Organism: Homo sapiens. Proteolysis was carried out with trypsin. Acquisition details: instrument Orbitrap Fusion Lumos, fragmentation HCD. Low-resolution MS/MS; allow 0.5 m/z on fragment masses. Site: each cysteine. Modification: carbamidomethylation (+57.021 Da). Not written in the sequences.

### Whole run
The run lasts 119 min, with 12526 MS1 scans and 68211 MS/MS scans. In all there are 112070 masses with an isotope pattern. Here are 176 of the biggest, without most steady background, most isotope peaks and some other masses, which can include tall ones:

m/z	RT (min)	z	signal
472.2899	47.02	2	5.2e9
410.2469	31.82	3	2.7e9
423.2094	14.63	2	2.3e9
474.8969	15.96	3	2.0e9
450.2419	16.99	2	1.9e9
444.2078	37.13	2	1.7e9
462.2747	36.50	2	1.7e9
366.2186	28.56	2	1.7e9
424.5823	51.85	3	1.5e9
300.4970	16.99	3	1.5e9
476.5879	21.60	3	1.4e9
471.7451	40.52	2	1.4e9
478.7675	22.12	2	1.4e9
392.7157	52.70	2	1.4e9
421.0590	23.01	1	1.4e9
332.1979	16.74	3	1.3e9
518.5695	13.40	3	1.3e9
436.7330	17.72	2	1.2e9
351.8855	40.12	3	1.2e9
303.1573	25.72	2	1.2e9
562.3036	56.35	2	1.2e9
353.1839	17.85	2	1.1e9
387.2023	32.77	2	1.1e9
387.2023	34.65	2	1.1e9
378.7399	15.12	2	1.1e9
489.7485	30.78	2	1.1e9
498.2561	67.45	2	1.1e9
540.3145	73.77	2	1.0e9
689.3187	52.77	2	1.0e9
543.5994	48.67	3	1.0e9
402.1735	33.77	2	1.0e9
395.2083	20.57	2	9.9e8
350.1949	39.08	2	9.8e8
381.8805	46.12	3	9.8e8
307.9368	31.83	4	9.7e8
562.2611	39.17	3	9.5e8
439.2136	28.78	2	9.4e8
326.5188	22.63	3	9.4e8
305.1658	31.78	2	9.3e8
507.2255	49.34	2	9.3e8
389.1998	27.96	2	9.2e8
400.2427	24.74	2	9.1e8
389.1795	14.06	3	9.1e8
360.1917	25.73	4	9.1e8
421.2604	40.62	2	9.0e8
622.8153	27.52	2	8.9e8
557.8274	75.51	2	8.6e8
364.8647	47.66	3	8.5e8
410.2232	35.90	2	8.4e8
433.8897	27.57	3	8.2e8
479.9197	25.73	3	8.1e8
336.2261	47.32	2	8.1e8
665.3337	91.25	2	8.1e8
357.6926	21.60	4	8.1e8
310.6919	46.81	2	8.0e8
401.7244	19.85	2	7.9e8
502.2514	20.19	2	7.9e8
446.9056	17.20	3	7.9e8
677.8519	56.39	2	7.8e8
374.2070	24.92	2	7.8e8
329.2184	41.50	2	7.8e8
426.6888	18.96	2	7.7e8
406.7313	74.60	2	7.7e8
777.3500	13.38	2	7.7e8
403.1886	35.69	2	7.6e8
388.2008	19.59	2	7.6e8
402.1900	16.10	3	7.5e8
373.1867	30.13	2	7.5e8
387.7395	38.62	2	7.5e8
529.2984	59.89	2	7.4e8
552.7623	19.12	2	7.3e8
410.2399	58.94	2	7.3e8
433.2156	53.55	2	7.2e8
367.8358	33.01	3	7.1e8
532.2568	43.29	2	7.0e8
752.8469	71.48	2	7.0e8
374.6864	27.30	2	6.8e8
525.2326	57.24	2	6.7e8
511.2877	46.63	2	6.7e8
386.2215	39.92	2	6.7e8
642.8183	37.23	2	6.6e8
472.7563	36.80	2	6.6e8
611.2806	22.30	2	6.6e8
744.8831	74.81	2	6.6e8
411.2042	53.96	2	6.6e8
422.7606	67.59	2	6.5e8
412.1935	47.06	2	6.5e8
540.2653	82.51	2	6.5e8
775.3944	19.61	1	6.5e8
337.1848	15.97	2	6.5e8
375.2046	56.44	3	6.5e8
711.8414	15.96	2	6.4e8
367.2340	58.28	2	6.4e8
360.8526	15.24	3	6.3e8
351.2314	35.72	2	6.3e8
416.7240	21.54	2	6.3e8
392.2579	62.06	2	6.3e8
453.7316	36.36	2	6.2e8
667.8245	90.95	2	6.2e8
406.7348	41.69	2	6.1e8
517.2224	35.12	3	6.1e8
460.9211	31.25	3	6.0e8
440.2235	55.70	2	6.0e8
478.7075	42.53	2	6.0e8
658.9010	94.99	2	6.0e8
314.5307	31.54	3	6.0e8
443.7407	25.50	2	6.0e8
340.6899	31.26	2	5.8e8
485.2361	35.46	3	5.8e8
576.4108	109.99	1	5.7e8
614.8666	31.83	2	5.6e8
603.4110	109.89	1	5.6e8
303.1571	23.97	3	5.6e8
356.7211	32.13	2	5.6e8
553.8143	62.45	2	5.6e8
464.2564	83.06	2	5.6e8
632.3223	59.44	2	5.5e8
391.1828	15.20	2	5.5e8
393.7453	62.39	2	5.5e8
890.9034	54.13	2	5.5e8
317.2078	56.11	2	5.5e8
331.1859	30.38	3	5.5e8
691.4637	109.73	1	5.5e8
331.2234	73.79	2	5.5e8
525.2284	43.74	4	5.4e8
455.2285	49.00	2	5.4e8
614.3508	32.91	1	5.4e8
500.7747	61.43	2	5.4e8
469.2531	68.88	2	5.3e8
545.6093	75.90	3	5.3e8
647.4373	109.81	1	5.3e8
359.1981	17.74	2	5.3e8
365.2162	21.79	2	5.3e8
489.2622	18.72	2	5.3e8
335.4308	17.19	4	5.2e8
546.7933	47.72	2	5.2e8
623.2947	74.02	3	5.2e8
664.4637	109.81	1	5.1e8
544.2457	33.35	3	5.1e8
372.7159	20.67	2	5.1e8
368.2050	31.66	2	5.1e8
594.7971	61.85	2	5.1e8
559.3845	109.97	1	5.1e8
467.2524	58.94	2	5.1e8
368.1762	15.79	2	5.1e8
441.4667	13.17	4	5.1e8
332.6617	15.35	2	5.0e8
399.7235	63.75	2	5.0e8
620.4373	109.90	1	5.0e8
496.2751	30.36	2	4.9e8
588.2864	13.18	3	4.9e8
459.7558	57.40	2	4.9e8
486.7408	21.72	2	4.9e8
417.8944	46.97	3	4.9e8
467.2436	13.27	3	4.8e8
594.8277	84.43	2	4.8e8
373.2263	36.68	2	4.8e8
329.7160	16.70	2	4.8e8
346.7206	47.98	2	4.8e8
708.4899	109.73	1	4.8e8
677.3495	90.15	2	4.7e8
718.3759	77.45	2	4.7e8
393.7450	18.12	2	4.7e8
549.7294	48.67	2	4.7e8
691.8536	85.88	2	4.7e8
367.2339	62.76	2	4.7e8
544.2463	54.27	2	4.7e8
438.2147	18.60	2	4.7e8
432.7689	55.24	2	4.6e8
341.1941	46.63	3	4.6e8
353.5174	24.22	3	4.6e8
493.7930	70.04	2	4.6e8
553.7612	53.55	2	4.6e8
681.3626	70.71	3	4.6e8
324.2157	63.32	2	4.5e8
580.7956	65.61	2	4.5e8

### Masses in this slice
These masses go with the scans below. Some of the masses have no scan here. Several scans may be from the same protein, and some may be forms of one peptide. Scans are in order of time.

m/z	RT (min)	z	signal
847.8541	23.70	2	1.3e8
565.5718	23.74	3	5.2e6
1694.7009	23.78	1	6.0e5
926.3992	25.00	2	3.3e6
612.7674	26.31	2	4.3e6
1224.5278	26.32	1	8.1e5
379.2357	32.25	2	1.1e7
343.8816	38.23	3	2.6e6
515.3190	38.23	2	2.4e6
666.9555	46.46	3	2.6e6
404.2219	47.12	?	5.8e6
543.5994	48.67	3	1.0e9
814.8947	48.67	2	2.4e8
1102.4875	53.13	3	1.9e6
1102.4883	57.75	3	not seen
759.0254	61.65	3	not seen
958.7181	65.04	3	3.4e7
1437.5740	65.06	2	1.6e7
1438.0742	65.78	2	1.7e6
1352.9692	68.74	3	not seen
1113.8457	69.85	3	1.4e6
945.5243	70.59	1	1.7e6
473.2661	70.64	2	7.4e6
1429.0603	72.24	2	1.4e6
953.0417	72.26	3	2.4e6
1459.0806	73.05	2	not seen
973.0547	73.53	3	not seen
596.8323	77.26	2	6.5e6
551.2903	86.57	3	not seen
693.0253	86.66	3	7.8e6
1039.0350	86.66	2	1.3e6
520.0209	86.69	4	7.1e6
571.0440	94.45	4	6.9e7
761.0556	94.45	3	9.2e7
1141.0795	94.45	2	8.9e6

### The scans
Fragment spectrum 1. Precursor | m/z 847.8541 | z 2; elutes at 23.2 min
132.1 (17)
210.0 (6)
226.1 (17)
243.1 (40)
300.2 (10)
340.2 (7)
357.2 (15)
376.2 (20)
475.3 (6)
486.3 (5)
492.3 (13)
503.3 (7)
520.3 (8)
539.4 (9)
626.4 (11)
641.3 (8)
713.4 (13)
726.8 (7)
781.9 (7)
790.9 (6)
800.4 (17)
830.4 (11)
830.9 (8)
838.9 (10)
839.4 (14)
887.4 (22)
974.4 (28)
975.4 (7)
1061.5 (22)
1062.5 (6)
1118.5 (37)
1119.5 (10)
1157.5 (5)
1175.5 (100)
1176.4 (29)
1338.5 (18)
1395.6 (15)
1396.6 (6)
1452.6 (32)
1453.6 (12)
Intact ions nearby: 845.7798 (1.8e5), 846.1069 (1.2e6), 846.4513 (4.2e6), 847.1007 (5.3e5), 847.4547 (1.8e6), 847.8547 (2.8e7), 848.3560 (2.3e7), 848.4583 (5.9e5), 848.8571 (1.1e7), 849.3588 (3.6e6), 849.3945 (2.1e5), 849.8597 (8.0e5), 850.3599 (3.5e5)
Candidates, best first:
1. NQGGYGGSSSSSSYGSGR | 99%
Source protein: Heterogeneous nuclear ribonucleoprotein A1 (HNRNPA1, P09651) (or a close relative)
Marked peaks: y13 = 1175.5, b2 = 243.1, y12 = 1118.5, y16 = 1452.6, y13 M+1 = 1176.4, y10 = 974.4, y11 = 1061.5, y9 = 887.4, y4 = 376.2, y14 = 1338.5, y8 = 800.4, b2-NH3 = 226.1, y15 = 1395.6, b4 = 357.2, y7 = 713.4, a5 = 492.3, y16 M+1 = 1453.6, y6 = 626.4, precursor-H2O++ = 838.9, y12 M+1 = 1119.5, b3 = 300.2, y5 = 539.4, b5 = 520.3, b4-NH3 = 340.2, y16++ = 726.8, y10 M+1 = 975.4, b5-NH3 = 503.3, y17-H2O++ = 781.9, y11 M+1 = 1062.5, y15 M+1 = 1396.6, y17++ = 790.9, y13-H2O = 1157.5

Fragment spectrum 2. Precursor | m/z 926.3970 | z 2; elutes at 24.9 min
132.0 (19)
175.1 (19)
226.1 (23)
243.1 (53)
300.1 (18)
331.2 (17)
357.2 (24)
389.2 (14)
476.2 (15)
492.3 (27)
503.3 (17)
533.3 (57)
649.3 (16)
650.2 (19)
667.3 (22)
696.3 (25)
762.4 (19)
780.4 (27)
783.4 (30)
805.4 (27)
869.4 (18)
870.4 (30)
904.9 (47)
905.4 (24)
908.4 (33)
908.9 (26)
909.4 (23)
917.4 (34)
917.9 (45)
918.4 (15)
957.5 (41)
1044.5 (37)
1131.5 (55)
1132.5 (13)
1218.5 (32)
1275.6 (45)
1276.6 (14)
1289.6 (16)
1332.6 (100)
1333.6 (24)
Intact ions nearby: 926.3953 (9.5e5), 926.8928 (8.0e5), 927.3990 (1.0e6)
Compared with scan 1, this peptide measures about 157.09 Da heavier. Recurring here: that scan's b2, b3 and b4. Shifted by that mass: scan 1's y4 to 533.3 (y5 here), y5 to 696.3 (y6 here), y6 to 783.4 (y7 here), y7 to 870.4 (y8 here), y8 to 957.5 (y9 here).
Candidates, best first:
1. NQGGYGGSSSSSSYGSGR(+0.98)R | 90%
Source protein: Heterogeneous nuclear ribonucleoprotein A1 (HNRNPA1, P09651) (or a close relative)
Marked peaks: y14 = 1332.6, y5 = 533.3, y11 = 1131.5, b2 = 243.1, precursor-H2O++ = 917.9, y13 = 1275.6, y9 = 957.5, y10 = 1044.5, y12 = 1218.5, y7 = 783.4, y8 = 870.4, a5 = 492.3, y17++ = 805.4, y6 = 696.3, b4 = 357.2, y14 M+1 = 1333.6, b2-NH3 = 226.1, y1 = 175.1, b3 = 300.1, y18++ = 869.4, b5-NH3 = 503.3, y4 = 476.2, y13 M+1 = 1276.6, y3 = 389.2, y11 M+1 = 1132.5

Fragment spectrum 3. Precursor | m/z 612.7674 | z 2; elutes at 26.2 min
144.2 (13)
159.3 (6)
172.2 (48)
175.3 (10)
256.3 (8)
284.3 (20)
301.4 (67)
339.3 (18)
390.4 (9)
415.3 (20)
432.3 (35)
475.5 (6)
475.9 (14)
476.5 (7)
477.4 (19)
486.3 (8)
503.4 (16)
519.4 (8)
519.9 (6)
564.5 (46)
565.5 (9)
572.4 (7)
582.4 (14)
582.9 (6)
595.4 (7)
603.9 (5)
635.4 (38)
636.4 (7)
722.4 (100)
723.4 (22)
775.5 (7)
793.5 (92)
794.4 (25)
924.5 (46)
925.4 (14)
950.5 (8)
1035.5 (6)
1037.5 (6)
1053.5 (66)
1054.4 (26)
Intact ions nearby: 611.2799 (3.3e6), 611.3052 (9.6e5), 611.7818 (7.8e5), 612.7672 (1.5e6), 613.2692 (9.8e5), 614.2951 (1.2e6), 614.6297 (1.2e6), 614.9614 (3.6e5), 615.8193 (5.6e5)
Candidates, best first:
1. (+43.01)-QEMASASSSQR | 90%
Source protein: Heterogeneous nuclear ribonucleoprotein A1 (HNRNPA1, P09651) (or a close relative)
Marked peaks: y7 = 722.4, y8 = 793.5, b2 = 301.4, y10 = 1053.5, b1 = 172.2, y9 = 924.5, y5 = 564.5, y6 = 635.4, b3 = 432.3, y10 M+1 = 1054.4, y8 M+1 = 794.4, y7 M+1 = 723.4, b3-NH3 = 415.3, b2-NH3 = 284.3, y4 = 477.4, b4 = 503.4, y9 M+1 = 925.4, a1 = 144.2, y1 = 175.3, y3 = 390.4, y5 M+1 = 565.5, b4-NH3 = 486.3, y8-H2O = 775.5, y6 M+1 = 636.4, b5-H2O = 572.4, a4 = 475.5, y10-H2O = 1035.5, precursor-H2O++ = 603.9

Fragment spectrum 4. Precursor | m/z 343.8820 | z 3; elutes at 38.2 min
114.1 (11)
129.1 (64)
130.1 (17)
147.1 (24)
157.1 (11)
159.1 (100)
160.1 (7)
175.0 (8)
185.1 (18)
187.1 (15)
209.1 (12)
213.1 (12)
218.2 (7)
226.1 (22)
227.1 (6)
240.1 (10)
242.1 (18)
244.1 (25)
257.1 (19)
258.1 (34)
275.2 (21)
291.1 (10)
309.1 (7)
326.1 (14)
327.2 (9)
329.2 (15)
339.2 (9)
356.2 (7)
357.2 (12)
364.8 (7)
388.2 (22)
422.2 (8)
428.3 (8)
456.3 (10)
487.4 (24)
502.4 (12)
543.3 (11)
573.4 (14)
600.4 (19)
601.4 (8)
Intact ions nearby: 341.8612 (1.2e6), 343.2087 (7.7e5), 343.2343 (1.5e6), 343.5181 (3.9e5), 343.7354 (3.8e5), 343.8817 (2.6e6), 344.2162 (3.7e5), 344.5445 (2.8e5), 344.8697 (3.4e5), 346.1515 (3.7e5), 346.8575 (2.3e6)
Candidates, best first:
1. SVDKIVIQK | 99%
Source protein: Heterogeneous nuclear ribonucleoprotein A1 (HNRNPA1, P09651) (or a close relative)
Marked peaks: a2 = 159.1, y1-H2O = 129.1, y2-NH3 = 258.1, y4++ = 244.1, y4 = 487.4, y1 = 147.1, y3 = 388.2, y2 = 275.2, y5 = 600.4, b2 = 187.1, b5 = 543.3, y7++ = 422.2, y5 M+1 = 601.4, y6++ = 364.8

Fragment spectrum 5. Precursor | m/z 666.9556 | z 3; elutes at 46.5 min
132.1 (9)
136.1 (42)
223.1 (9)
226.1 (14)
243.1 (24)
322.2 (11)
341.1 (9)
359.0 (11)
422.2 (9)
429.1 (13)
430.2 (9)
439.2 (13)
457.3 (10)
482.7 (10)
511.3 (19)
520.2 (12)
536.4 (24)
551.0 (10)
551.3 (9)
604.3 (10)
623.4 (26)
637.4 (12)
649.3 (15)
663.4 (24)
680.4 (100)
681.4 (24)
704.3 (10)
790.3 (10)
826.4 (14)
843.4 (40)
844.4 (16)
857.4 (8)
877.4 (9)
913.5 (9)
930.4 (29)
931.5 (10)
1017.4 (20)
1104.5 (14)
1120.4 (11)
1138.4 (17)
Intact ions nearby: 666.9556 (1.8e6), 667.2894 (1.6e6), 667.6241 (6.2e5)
Relative to scan 2, the neutral mass is about 147.07 Da heavier. Recurring here: that scan's b2. Moved by the same mass: scan 2's y1 to 322.2 (y2 here), y3 to 536.4 (y4 here), y4 to 623.4 (y5 here), y5 to 680.4 (y6 here), y6 to 843.4 (y7 here).
Candidates, best first:
1. NQGGYGGSSSSSSYGSGR(+0.98)RF | 75%
2. NQGGYGGSSSSSSYGSGRR(+0.98)F | 15%
Too few site-determining ions to place the modification firmly.
Source protein: Heterogeneous nuclear ribonucleoprotein A1 (HNRNPA1, P09651) (or a close relative)
Marked peaks, taking the likeliest candidate: y6 = 680.4, Imm-Y = 136.1, y7 = 843.4, y8 = 930.4, y5 = 623.4, b2 = 243.1, y4 = 536.4, y6-NH3 = 663.4, y6 M+1 = 681.4, y9 = 1017.4, b13-H2O = 1138.4, y7 M+1 = 844.4, b2-NH3 = 226.1, y10 = 1104.5, y7-NH3 = 826.4, b10-H2O++ = 439.2, b5 = 520.2, y2 = 322.2, y8 M+1 = 931.5, b11-H2O++ = 482.7, b8-NH3 = 704.3, b9-H2O = 790.3, b10-H2O = 877.4, y7++ = 422.2, y8-NH3 = 913.5

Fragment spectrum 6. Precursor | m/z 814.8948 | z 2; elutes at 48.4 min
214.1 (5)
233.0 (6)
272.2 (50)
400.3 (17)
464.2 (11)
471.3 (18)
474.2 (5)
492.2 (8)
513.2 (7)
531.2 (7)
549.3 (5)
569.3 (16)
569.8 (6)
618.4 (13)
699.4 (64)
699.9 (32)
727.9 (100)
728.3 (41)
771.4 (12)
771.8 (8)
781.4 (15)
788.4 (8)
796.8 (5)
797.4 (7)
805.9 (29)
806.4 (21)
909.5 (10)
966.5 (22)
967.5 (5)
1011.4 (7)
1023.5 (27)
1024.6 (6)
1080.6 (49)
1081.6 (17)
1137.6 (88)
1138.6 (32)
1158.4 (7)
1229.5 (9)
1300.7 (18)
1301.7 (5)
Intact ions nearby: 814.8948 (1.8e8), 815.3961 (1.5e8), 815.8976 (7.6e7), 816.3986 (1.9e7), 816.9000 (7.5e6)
Candidates, best first:
1. SSGPYGGGGQYFAKPR | 99%
Source protein: Heterogeneous nuclear ribonucleoprotein A1 (HNRNPA1, P09651)
Marked peaks: y14++ or b15++ = 727.9, y11 = 1137.6, y13++ = 699.4, y2 = 272.2, y10 = 1080.6, y11 M+1 = 1138.6, precursor-H2O++ = 805.9, y9 = 1023.5, y8 = 966.5, y12 = 1300.7, y4 = 471.3, y3 = 400.3, y10 M+1 = 1081.6, y11++ = 569.3, y6 = 781.4, y5 = 618.4, y15++ = 771.4, a5 = 464.2, y7 = 909.5, b13 = 1229.5, b5 = 492.2, b6-H2O = 531.2, b12 = 1158.4, b11 = 1011.4, y9 M+1 = 1024.6, y12 M+1 = 1301.7, b5-H2O = 474.2, b6 = 549.3, b3-H2O = 214.1, y8 M+1 = 967.5

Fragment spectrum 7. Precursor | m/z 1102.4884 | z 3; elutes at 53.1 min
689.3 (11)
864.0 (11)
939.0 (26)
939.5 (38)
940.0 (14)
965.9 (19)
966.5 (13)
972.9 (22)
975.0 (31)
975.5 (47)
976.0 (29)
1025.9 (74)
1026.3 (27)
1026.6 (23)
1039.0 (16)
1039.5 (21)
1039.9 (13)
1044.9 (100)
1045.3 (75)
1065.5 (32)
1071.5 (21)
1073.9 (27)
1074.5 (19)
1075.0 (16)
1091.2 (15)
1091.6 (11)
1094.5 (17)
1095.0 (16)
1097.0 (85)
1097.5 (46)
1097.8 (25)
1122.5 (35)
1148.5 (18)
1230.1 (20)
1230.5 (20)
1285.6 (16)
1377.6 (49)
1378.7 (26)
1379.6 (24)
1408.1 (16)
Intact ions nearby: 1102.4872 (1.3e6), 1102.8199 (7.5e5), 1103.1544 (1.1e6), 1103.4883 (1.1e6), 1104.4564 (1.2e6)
Candidates, best first: unidentified

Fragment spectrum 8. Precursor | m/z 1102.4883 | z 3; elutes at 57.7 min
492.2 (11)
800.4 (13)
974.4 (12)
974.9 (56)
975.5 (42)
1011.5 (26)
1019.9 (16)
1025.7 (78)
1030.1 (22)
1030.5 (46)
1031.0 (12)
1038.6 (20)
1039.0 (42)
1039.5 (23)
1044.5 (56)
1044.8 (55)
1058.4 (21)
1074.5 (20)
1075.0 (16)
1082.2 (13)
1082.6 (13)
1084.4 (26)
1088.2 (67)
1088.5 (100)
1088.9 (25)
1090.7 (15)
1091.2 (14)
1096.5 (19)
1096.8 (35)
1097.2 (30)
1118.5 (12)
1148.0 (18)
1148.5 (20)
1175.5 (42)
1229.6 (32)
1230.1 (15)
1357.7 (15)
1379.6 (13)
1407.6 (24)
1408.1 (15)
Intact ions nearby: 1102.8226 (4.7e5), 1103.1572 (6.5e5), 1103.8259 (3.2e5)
Candidates, best first:
1. SSGPYGGGGQYFAKPRN(+0.98)QGGYGGSSSSSSYGSGR | 40%
2. SSGPYGGGGQYFAKPR(+0.98)NQGGYGGSSSSSSYGSGR | 30%
3. SSGPYGGGGQYFAKPRNQ(+0.98)GGYGGSSSSSSYGSGR | 15%
Too few site-determining ions to place the modification firmly.
Source protein: Heterogeneous nuclear ribonucleoprotein A1 (HNRNPA1, P09651)
Marked peaks, taking the likeliest candidate: y31+++ or b32+++ = 1025.7, y20++ = 974.9, y32+++ or b33+++ = 1044.8, y13 = 1175.5, y21++ = 1039.0, precursor-H2O+++ = 1096.8, b11 = 1011.5, y29++ = 1407.6, y21-H2O++ = 1030.1, y23++ = 1148.5, y22++ = 1074.5, y24++ = 1230.1, b14 = 1357.7, y28++ = 1379.6, y8 = 800.4, y10 = 974.4, y12 = 1118.5, b5 = 492.2

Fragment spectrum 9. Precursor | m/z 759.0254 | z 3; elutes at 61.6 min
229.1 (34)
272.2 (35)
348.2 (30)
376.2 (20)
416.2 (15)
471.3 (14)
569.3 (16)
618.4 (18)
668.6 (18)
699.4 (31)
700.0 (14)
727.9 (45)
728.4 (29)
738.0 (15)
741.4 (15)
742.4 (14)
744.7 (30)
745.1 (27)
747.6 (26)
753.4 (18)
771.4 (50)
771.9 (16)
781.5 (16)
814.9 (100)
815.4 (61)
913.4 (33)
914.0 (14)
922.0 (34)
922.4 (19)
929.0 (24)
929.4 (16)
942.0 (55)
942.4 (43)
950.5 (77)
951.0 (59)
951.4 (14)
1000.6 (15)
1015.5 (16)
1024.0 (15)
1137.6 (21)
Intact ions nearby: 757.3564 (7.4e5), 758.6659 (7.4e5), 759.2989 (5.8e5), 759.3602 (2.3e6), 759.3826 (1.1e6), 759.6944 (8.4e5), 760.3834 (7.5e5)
Relative to scan 6, this peptide measures about 646.28 Da heavier. Shared peaks include scan 6's y2, y4, y5, y6, y11, y11++, y13++ and y15++.
Candidates, best first:
1. GGNFGGR(+0.98)SSGPYGGGGQYFAKPR | 85%
Source protein: Heterogeneous nuclear ribonucleoprotein A1 (HNRNPA1, P09651)
Marked peaks: y16++ = 814.9, y19++ = 950.5, y15++ = 771.4, y14++ = 727.9, y2 = 272.2, b3 = 229.1, y18++ = 922.0, y13++ = 699.4, a4 = 348.2, b17++ = 747.6, y11 = 1137.6, b4 = 376.2, y5 = 618.4, b21+++ = 668.6, precursor-H2O+++ = 753.4, y11++ = 569.3, y20-NH3++ or y20-H2O++ = 1015.5, b20-H2O++ = 929.4, y6 = 781.5, y20++ = 1024.0, b5-NH3 = 416.2, y4 = 471.3

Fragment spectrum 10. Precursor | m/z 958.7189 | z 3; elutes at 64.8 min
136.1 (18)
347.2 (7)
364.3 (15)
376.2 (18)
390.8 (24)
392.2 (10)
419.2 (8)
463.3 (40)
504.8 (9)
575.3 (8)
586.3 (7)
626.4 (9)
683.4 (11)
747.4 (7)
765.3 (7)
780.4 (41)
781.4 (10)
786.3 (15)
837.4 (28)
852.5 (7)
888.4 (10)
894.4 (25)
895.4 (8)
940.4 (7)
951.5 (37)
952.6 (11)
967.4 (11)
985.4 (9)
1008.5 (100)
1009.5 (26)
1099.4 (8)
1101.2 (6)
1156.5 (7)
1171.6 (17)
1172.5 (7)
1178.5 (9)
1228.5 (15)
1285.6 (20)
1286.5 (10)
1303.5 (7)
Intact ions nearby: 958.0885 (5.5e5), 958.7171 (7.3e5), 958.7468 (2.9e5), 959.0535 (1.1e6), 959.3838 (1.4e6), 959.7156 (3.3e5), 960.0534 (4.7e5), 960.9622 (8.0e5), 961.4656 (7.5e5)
Candidates, best first:
1. GGGGYGGSGDGYNGFGNDGGYGGGGPGYSGGSR | 99%
Source protein: Heterogeneous nuclear ribonucleoprotein A1 (HNRNPA1, P09651)
Marked peaks: y12 = 1008.5, y8 = 780.4, y5 = 463.3, y11 = 951.5, y9 = 837.4, y12 M+1 = 1009.5, y10 = 894.4, y8++ = 390.8, y15 = 1285.6, Imm-Y = 136.1, y4 = 376.2, y13 = 1171.6, y18++ or b18-H2O++ = 786.3, a5 = 364.3, y14 = 1228.5, y7 = 683.4, b12-H2O = 967.4, y11 M+1 = 952.6, y8 M+1 = 781.4, y20++ = 888.4, b5 = 392.2, y12++ = 504.8, y6 = 626.4, b12 = 985.4, b13 = 1099.4, y9++ = 419.2, b8-H2O = 575.3, y10 M+1 = 895.4, y13 M+1 = 1172.5, b15 = 1303.5, b20++ = 852.5, b10 = 765.3, y13++ = 586.3, b14 = 1156.5, b10-H2O = 747.4

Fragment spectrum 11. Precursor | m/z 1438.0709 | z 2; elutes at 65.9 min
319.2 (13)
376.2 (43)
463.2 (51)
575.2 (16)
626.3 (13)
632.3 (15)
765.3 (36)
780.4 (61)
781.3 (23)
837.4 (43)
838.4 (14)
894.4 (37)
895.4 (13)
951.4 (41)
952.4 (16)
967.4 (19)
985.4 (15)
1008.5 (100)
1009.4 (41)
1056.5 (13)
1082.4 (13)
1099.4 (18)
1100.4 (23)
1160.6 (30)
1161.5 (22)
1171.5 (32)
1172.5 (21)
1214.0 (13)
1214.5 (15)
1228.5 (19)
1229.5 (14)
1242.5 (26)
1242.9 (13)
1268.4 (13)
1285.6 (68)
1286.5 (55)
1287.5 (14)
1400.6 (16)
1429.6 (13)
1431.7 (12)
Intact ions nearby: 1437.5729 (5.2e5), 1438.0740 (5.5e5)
Compared with scan 10, the neutral mass is about 0.99 Da heavier. Shared peaks include scan 10's y8, y9, y10, y11, y12, y13, y14 and y15.
Candidates, best first:
1. GGGGYGGSGDGYN(+0.98)GFGNDGGYGGGGPGYSGGSR | 65%
2. GGGGYGGSGDGYNGFGNDGGYGGGGPGYSGGSR picked at isotope +1 | 20%
3. GGGGYGGSGDGYNGFGN(+0.98)DGGYGGGGPGYSGGSR | 10%
Source protein: Heterogeneous nuclear ribonucleoprotein A1 (HNRNPA1, P09651)
Marked peaks, taking the likeliest candidate: y12 = 1008.5, y15 = 1285.6, y8 = 780.4, y15 M+1 = 1286.5, y5 = 463.2, y4 = 376.2, y9 = 837.4, y12 M+1 = 1009.4, y11 = 951.4, y10 = 894.4, b10 = 765.3, y13 = 1171.5, y28++ = 1242.5, y8 M+1 = 781.3, b13 = 1100.4, y13 M+1 = 1172.5, y14 = 1228.5, b12-H2O = 967.4, y11 M+1 = 952.4, b8-H2O = 575.2, y16 = 1400.6, y27++ = 1214.5, b12 = 985.4, b9-H2O = 632.3, y14 M+1 = 1229.5, y9 M+1 = 838.4, y10 M+1 = 895.4, b13-H2O = 1082.4, y6 = 626.3, y3 = 319.2

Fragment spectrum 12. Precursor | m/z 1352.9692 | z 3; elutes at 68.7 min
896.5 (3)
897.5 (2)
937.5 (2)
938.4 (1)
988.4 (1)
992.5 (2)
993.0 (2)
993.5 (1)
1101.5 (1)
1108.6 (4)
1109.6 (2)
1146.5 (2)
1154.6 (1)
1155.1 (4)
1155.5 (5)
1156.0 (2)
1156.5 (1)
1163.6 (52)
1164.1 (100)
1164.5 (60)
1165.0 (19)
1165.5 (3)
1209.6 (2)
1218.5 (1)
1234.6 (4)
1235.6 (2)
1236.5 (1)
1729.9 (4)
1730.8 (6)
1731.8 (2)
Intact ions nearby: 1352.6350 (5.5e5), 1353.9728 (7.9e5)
Candidates, best first:
1. EEDDSENGVPESTSTDTPPDIDLHNQASVPLEPRPLR | 60%
Source protein: Inward rectifier potassium channel 2 (KCNJ2, P63252), if the peptide is right
Marked peaks: y10 = 1164.1, b21++ = 1108.6, y11 = 1234.6, y11 M+1 = 1235.6

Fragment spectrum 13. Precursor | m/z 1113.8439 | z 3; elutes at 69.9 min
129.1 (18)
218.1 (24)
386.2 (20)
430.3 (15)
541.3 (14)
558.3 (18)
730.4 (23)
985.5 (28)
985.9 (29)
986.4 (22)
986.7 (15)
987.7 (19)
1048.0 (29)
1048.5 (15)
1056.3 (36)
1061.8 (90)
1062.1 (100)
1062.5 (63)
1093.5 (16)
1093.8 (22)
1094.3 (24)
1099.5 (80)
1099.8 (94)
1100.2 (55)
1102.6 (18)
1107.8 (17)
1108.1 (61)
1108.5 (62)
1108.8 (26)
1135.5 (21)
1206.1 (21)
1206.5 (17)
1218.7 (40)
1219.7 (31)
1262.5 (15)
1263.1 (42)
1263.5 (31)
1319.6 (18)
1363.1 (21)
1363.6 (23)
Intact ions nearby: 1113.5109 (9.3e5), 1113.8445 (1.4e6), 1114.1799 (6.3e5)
Candidates, best first: no reliable match

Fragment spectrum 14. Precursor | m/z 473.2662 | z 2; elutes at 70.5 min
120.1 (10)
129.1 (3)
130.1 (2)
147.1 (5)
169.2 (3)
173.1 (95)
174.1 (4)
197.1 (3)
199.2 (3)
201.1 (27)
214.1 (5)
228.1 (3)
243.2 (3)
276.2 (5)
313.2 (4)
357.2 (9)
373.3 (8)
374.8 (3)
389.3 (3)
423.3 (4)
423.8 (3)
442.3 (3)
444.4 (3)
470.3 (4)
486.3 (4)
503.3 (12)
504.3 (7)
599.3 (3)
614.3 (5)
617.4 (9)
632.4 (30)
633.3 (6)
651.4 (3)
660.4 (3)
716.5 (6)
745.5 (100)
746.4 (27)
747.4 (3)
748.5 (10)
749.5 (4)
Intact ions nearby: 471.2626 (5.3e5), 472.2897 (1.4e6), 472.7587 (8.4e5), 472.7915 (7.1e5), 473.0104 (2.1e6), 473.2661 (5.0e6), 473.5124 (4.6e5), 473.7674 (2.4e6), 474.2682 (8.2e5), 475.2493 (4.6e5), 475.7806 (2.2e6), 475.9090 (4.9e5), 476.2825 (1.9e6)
Candidates, best first:
1. LSLENLEK | 90%
Marked peaks: y6 = 745.5, a2 = 173.1, y5 = 632.4, y6 M+1 = 746.4, b2 = 201.1, y4 = 503.3, y6++ = 373.3, y5 M+1 = 633.3, y2 = 276.2, y5-H2O = 614.3, y1 = 147.1, y4-NH3 = 486.3, y3 = 389.3, y1-H2O = 129.1

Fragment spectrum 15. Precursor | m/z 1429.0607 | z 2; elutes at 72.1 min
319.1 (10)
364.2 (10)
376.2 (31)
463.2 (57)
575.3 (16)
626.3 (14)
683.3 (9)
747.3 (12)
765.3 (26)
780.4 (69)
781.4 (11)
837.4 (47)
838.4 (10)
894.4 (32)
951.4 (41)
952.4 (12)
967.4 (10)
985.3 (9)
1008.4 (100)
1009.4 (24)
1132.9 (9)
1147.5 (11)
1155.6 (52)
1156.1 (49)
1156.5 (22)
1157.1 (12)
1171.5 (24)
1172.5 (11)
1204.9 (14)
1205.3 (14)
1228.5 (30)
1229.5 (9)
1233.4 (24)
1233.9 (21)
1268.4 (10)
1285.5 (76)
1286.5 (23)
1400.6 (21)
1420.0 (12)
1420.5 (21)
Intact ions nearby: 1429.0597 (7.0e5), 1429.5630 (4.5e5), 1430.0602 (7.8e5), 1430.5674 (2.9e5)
Candidates, best first:
1. GGGGYGGSGDGYNGFGN(-17.03)DGGYGGGGPGYSGGSR | 45%
2. GGGGYGGSGDGYN(-17.03)GFGNDGGYGGGGPGYSGGSR | 25%
Too few site-determining ions to place the modification firmly.
Source protein: Heterogeneous nuclear ribonucleoprotein A1 (HNRNPA1, P09651), if the peptide is right
Marked peaks, taking the likeliest candidate: y12 = 1008.4, y15 = 1285.5, y8 = 780.4, y5 = 463.2, y9 = 837.4, y11 = 951.4, y10 = 894.4, y4 = 376.2, y14 = 1228.5, b10 = 765.3, y28++ = 1233.4, y13 = 1171.5, y12 M+1 = 1009.4, y16 = 1400.6, b8-H2O = 575.3, y27++ = 1204.9, y6 = 626.3, precursor-H2O++ = 1420.0, y11 M+1 = 952.4, b10-H2O = 747.3, y8 M+1 = 781.4, y13 M+1 = 1172.5, y9 M+1 = 838.4, a5 = 364.2, y3 = 319.1, b12-H2O = 967.4, b12 = 985.3, y25++ = 1132.9, y14 M+1 = 1229.5, y7 = 683.3

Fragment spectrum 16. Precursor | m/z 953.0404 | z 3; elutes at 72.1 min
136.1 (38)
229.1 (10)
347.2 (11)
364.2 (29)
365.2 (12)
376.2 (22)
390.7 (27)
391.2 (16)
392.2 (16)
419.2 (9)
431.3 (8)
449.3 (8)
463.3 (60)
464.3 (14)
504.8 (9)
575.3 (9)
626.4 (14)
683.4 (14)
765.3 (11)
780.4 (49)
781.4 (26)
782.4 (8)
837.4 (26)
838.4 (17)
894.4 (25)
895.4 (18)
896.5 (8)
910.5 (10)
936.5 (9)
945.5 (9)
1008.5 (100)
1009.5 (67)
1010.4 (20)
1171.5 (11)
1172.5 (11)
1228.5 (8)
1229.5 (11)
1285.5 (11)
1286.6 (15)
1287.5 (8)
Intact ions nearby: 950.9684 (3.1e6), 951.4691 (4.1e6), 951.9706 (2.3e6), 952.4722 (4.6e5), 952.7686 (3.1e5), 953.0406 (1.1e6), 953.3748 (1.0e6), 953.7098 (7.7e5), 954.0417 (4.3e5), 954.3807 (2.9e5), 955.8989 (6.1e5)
Candidates, best first:
1. GGGGYGGSGDGYN(-17.03)GFGNDGGYGGGGPGYSGGSR | 40%
2. GGGGYGGSGDGYNGFGN(-17.03)DGGYGGGGPGYSGGSR | 25%
Too few site-determining ions to place the modification firmly.
Source protein: Heterogeneous nuclear ribonucleoprotein A1 (HNRNPA1, P09651), if the peptide is right
Marked peaks, taking the likeliest candidate: y12 = 1008.5, y12 M+1 = 1009.5, y5 = 463.3, y8 = 780.4, Imm-Y = 136.1, a5 = 364.2, y8++ = 390.7, y9 = 837.4, y8 M+1 = 781.4, y10 = 894.4, y4 = 376.2, y10 M+1 = 895.4, y9 M+1 = 838.4, b15 = 1286.6, y6 = 626.4, y7 = 683.4, y5 M+1 = 464.3, b10 = 765.3, y15 = 1285.5, y13 = 1171.5, b4 = 229.1, y12++ = 504.8, y9++ = 419.2, b8-H2O = 575.3, y14 = 1228.5, b15 M+1 = 1287.5, b6-H2O = 431.3, b6 = 449.3

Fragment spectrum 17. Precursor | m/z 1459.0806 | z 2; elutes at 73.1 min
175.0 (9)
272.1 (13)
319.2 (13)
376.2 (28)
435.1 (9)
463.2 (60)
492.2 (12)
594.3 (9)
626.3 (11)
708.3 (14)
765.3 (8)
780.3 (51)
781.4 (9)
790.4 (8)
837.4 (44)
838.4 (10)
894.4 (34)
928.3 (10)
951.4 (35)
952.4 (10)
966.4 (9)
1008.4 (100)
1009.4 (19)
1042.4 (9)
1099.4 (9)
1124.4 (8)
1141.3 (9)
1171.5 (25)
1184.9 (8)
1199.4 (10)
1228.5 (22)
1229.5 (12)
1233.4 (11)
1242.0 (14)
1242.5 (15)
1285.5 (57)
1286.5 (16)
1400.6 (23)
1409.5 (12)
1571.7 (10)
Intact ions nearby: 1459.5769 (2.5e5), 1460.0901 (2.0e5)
Compared with scan 10, the neutral mass is about 43.01 Da heavier. Recurring here: scan 10's y8, y9, y10, y11, y12, y13, y14 and y15. Shifted by that mass: that scan's b5 to 435.1, b14 to 1199.4.
Candidates, best first:
1. (+43.01)-GGGGYGGSGDGYNGFGNDGGYGGGGPGYSGGSR | 60%
Source protein: Heterogeneous nuclear ribonucleoprotein A1 (HNRNPA1, P09651), if the peptide is right
Marked peaks: y12 = 1008.4, y5 = 463.2, y15 = 1285.5, y8 = 780.3, y9 = 837.4, y11 = 951.4, y10 = 894.4, y4 = 376.2, y13 = 1171.5, y16 = 1400.6, y14 = 1228.5, y12 M+1 = 1009.4, y15 M+1 = 1286.5, y28++ = 1242.0, b4 = 272.1, y3 = 319.2, y32++ = 1409.5, y14 M+1 = 1229.5, b6 = 492.2, y6 = 626.3, y9 M+1 = 838.4, y18 = 1571.7, y11 M+1 = 952.4, b14 = 1199.4, y25++ = 1141.3, b5 = 435.1, y1 = 175.0, y8 M+1 = 781.4, b13-H2O = 1124.4, y26++ = 1184.9, b10-H2O = 790.4

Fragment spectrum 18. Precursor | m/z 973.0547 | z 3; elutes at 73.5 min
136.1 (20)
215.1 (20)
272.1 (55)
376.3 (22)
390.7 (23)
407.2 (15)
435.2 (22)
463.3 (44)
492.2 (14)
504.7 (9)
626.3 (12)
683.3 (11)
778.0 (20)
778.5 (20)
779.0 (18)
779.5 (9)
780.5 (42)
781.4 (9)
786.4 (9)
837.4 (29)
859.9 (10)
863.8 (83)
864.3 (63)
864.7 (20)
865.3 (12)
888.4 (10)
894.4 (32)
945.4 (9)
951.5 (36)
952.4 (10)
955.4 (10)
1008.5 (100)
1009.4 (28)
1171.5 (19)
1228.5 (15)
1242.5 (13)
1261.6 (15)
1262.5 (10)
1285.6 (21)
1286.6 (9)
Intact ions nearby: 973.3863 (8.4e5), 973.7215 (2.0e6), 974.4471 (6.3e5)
Compared with scan 10, the neutral mass is about 43.01 Da heavier. The peaks in common include scan 10's y9, y10, y11, y12, y12++, y14, y15 and y20++. Moved by the same mass: that scan's b5 to 435.2.
Candidates, best first:
1. (+43.01)-GGGGYGGSGDGYNGFGNDGGYGGGGPGYSGGSR | 85%
Source protein: Heterogeneous nuclear ribonucleoprotein A1 (HNRNPA1, P09651)
Marked peaks: y12 = 1008.5, b4 = 272.1, y5 = 463.3, y8 = 780.5, y11 = 951.5, y10 = 894.4, y9 = 837.4, y12 M+1 = 1009.4, y8++ = 390.7, y4 = 376.3, b5 = 435.2, y15 = 1285.6, b3 = 215.1, Imm-Y = 136.1, y13 or a14 = 1171.5, y14 = 1228.5, a5 = 407.2, b6 = 492.2, y28++ = 1242.5, y6 = 626.3, y7 = 683.3, y19++ = 859.9, y20++ = 888.4, b21++ = 955.4, y11 M+1 = 952.4, y15 M+1 = 1286.6, y18++ = 786.4, y8 M+1 = 781.4, y21++ = 945.4, y12++ = 504.7

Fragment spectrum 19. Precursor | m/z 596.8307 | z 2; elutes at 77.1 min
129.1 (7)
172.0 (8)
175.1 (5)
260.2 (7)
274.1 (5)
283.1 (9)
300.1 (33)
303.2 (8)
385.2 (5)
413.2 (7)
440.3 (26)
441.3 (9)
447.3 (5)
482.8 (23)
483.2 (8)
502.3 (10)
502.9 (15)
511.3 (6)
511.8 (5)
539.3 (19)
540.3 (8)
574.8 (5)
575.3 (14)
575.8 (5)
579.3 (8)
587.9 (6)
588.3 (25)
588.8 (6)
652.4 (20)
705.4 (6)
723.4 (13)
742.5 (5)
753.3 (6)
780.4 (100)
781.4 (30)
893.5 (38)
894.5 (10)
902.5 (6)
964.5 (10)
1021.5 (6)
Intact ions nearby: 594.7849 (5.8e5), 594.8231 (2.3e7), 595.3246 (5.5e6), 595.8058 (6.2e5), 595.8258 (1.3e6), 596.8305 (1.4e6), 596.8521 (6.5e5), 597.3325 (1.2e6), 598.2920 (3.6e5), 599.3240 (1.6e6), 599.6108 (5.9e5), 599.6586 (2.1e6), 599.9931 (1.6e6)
Candidates, best first:
1. TSTHLNVHKR | 95%
Source protein: Zinc finger protein 333 (ZNF333, Q96JL9)
Marked peaks: y3 = 440.3, y4 = 539.3, y8++ = 502.9, y3 M+1 = 441.3, b2-NH3 = 172.0, y2 = 303.2, precursor-H2O++ = 587.9, b7 = 753.3, y1 = 175.1

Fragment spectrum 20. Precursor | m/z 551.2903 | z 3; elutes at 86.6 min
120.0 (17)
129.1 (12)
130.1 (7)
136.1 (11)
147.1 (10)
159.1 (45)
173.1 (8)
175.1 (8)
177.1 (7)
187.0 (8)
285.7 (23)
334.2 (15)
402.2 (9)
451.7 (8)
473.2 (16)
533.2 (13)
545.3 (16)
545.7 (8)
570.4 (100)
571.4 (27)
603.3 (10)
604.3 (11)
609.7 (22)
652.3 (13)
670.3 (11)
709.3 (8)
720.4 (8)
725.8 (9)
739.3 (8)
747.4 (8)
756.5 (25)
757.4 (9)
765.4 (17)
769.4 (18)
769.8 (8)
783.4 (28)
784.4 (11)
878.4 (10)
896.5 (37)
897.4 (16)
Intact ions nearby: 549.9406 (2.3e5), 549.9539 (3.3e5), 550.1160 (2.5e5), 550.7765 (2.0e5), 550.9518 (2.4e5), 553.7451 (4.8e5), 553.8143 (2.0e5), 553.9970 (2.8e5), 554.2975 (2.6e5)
Candidates, best first:
1. SHSEGATLLWPAVGAR | 90%
Source protein: Isoform 2 of Cold-inducible RNA-binding protein (CIRBP, Q14011-2) (or a close relative)
Marked peaks: y6 = 570.4, Imm-W = 159.1, b9 = 896.5, b8 = 783.4, y6 M+1 = 571.4, y7 = 756.5, b8-H2O = 765.4, b9 M+1 = 897.4, precursor-H2O+++ = 545.3, y5 = 473.2, b7-H2O = 652.3, b8 M+1 = 784.4, b7 = 670.3, b9-H2O = 878.4, y7 M+1 = 757.4, y4 = 402.2, y1 = 175.1

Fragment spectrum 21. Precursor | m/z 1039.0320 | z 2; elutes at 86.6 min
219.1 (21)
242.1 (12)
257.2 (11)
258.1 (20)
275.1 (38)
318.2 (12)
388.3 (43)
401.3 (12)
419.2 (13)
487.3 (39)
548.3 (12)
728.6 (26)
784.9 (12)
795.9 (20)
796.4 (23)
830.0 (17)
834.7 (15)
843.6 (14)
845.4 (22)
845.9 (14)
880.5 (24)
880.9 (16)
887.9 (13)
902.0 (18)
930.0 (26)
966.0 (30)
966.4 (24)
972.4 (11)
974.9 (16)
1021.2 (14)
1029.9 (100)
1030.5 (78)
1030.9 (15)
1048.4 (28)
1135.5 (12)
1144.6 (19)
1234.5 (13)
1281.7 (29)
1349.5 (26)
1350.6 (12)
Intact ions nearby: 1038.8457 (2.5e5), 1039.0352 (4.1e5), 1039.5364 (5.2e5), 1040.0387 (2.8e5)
Compared with scan 4, the neutral mass is about 1047.43 Da heavier. Shared peaks include scan 4's y2, y3 and y4. Shifted by that mass: scan 4's b2 to 1234.5 (b11 here).
Candidates, best first:
1. AFVTFDDHDSVDKIVIQK | 99%
Source protein: Heterogeneous nuclear ribonucleoprotein A1 (HNRNPA1, P09651) (or a close relative)
Marked peaks: precursor-H2O++ = 1029.9, y3 = 388.3, y4 = 487.3, y2 = 275.1, b17++ = 966.0, y11 = 1281.7, b9 = 1048.4, y6 = 728.6, b12 = 1349.5, y16++ = 930.0, y15++ = 880.5, b7 = 796.4, b15++ = 845.4, b2 = 219.1, y2-NH3 = 258.1, b14++ = 795.9, y10 = 1144.6, b16++ = 902.0, y14++ = 830.0, y7 = 843.6, b11 = 1234.5, b4 = 419.2, b4-H2O = 401.3, b10 = 1135.5, b12 M+1 = 1350.6, b5-H2O = 548.3, b3 = 318.2, y2-H2O = 257.2

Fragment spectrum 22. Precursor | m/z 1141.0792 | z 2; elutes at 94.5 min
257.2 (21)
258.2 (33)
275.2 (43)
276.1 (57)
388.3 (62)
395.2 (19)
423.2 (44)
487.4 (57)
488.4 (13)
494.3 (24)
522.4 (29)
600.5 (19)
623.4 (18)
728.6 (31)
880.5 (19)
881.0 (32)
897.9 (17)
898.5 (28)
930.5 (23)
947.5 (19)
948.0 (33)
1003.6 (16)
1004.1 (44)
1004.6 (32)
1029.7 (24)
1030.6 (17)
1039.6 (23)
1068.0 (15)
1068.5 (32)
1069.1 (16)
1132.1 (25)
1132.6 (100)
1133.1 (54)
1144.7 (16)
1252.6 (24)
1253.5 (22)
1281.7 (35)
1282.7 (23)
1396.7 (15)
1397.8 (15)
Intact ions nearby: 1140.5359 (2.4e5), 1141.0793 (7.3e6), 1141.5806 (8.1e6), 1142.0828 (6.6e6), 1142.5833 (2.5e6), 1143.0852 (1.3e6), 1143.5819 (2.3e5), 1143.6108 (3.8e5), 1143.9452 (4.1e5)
Relative to scan 21, the neutral mass is about 204.09 Da heavier. The peaks in common include scan 21's y2, y3, y4, y6, y10, y11 and y15++. Moved by the same mass, divided by the ion's charge: that scan's b2 to 423.2 (b4 here), b3 to 522.4 (b5 here), b4 to 623.4 (b6 here), b9 to 1252.6 (b11 here), b14++ to 897.9 (b16++ here).
Candidates, best first:
1. GFAFVTFDDHDSVDKIVIQK | 99%
Source protein: Heterogeneous nuclear ribonucleoprotein A1 (HNRNPA1, P09651) (or a close relative)
Marked peaks: y3 = 388.3, y4 = 487.4, b3 = 276.1, b4 = 423.2, y2 = 275.2, y11 = 1281.7, b3-H2O = 258.2, y6 = 728.6, b5 = 522.4, precursor-H2O++ = 1132.1, b11 = 1252.6, a5 = 494.3, y9 = 1029.7, y11 M+1 = 1282.7, b11 M+1 = 1253.5, y2-H2O = 257.2, a4 = 395.2, y5 = 600.5, b17++ = 947.5, y15++ = 880.5, b6 = 623.4, y9 M+1 = 1030.6, b16++ = 897.9, y17++ = 1003.6, y10 = 1144.7, b19++ = 1068.0, y12 = 1396.7, y12 M+1 = 1397.8, y4 M+1 = 488.4

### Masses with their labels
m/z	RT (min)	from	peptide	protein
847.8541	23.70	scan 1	NQGGYGGSSSSSSYGSGR	HNRNPA1 (or a close relative)
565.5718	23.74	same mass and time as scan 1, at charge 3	NQGGYGGSSSSSSYGSGR	HNRNPA1 (or a close relative)
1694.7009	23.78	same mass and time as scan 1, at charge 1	NQGGYGGSSSSSSYGSGR	HNRNPA1 (or a close relative)
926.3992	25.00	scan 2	NQGGYGGSSSSSSYGSGR(+0.98)R	HNRNPA1 (or a close relative)
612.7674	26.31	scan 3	(+43.01)-QEMASASSSQR	HNRNPA1 (or a close relative)
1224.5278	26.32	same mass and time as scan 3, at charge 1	(+43.01)-QEMASASSSQR	HNRNPA1 (or a close relative)
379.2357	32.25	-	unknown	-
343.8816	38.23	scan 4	SVDKIVIQK	HNRNPA1 (or a close relative)
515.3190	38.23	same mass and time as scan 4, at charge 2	SVDKIVIQK	HNRNPA1 (or a close relative)
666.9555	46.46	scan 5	NQGGYGGSSSSSSYGSGR(+0.98)RF (site uncertain)	HNRNPA1 (or a close relative)
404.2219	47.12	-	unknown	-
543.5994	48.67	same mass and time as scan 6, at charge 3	SSGPYGGGGQYFAKPR	HNRNPA1
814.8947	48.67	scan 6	SSGPYGGGGQYFAKPR	HNRNPA1
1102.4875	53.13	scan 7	unknown	-
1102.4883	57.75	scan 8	SSGPYGGGGQYFAKPRN(+0.98)QGGYGGSSSSSSYGSGR (site uncertain)	HNRNPA1
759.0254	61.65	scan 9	GGNFGGR(+0.98)SSGPYGGGGQYFAKPR	HNRNPA1
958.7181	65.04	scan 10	GGGGYGGSGDGYNGFGNDGGYGGGGPGYSGGSR	HNRNPA1
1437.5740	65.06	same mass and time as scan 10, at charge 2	GGGGYGGSGDGYNGFGNDGGYGGGGPGYSGGSR	HNRNPA1
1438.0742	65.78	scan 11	GGGGYGGSGDGYN(+0.98)GFGNDGGYGGGGPGYSGGSR (modification uncertain)	HNRNPA1
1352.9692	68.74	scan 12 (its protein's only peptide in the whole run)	EEDDSENGVPESTSTDTPPDIDLHNQASVPLEPRPLR (uncertain)	KCNJ2, if the peptide is right (rests on one peptide)
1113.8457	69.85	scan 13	unknown	-
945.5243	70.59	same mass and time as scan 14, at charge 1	LSLENLEK	-
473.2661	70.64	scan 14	LSLENLEK	-
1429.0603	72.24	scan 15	GGGGYGGSGDGYNGFGN(-17.03)DGGYGGGGPGYSGGSR (only a guess)	HNRNPA1, if the peptide is right
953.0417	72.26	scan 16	GGGGYGGSGDGYN(-17.03)GFGNDGGYGGGGPGYSGGSR (only a guess)	HNRNPA1, if the peptide is right
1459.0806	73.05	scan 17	(+43.01)-GGGGYGGSGDGYNGFGNDGGYGGGGPGYSGGSR (uncertain)	HNRNPA1, if the peptide is right
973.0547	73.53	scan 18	(+43.01)-GGGGYGGSGDGYNGFGNDGGYGGGGPGYSGGSR	HNRNPA1
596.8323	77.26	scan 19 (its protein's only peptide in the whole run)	TSTHLNVHKR	ZNF333 (rests on one peptide)
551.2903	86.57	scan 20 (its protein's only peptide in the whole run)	SHSEGATLLWPAVGAR	CIRBP (or a close relative) (rests on one peptide)
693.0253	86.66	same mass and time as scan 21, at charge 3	AFVTFDDHDSVDKIVIQK	HNRNPA1 (or a close relative)
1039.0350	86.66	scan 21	AFVTFDDHDSVDKIVIQK	HNRNPA1 (or a close relative)
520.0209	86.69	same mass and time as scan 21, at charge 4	AFVTFDDHDSVDKIVIQK	HNRNPA1 (or a close relative)
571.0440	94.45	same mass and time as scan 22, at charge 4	GFAFVTFDDHDSVDKIVIQK	HNRNPA1 (or a close relative)
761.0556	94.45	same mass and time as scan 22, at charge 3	GFAFVTFDDHDSVDKIVIQK	HNRNPA1 (or a close relative)
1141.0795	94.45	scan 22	GFAFVTFDDHDSVDKIVIQK	HNRNPA1 (or a close relative)

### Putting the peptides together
- Scans 1, 2, 3, 4, 5, 6, 8, 9, 10, 11, 18, 21 and 22: 11 peptides of Heterogeneous nuclear ribonucleoprotein A1 (HNRNPA1, P09651). These scans cover residues 147-166, 184-194, 233-265 and 330-372 of its 372 residues. 7 of the peptides could also come from a close relative. Scans 15, 16 and 17 may belong here too.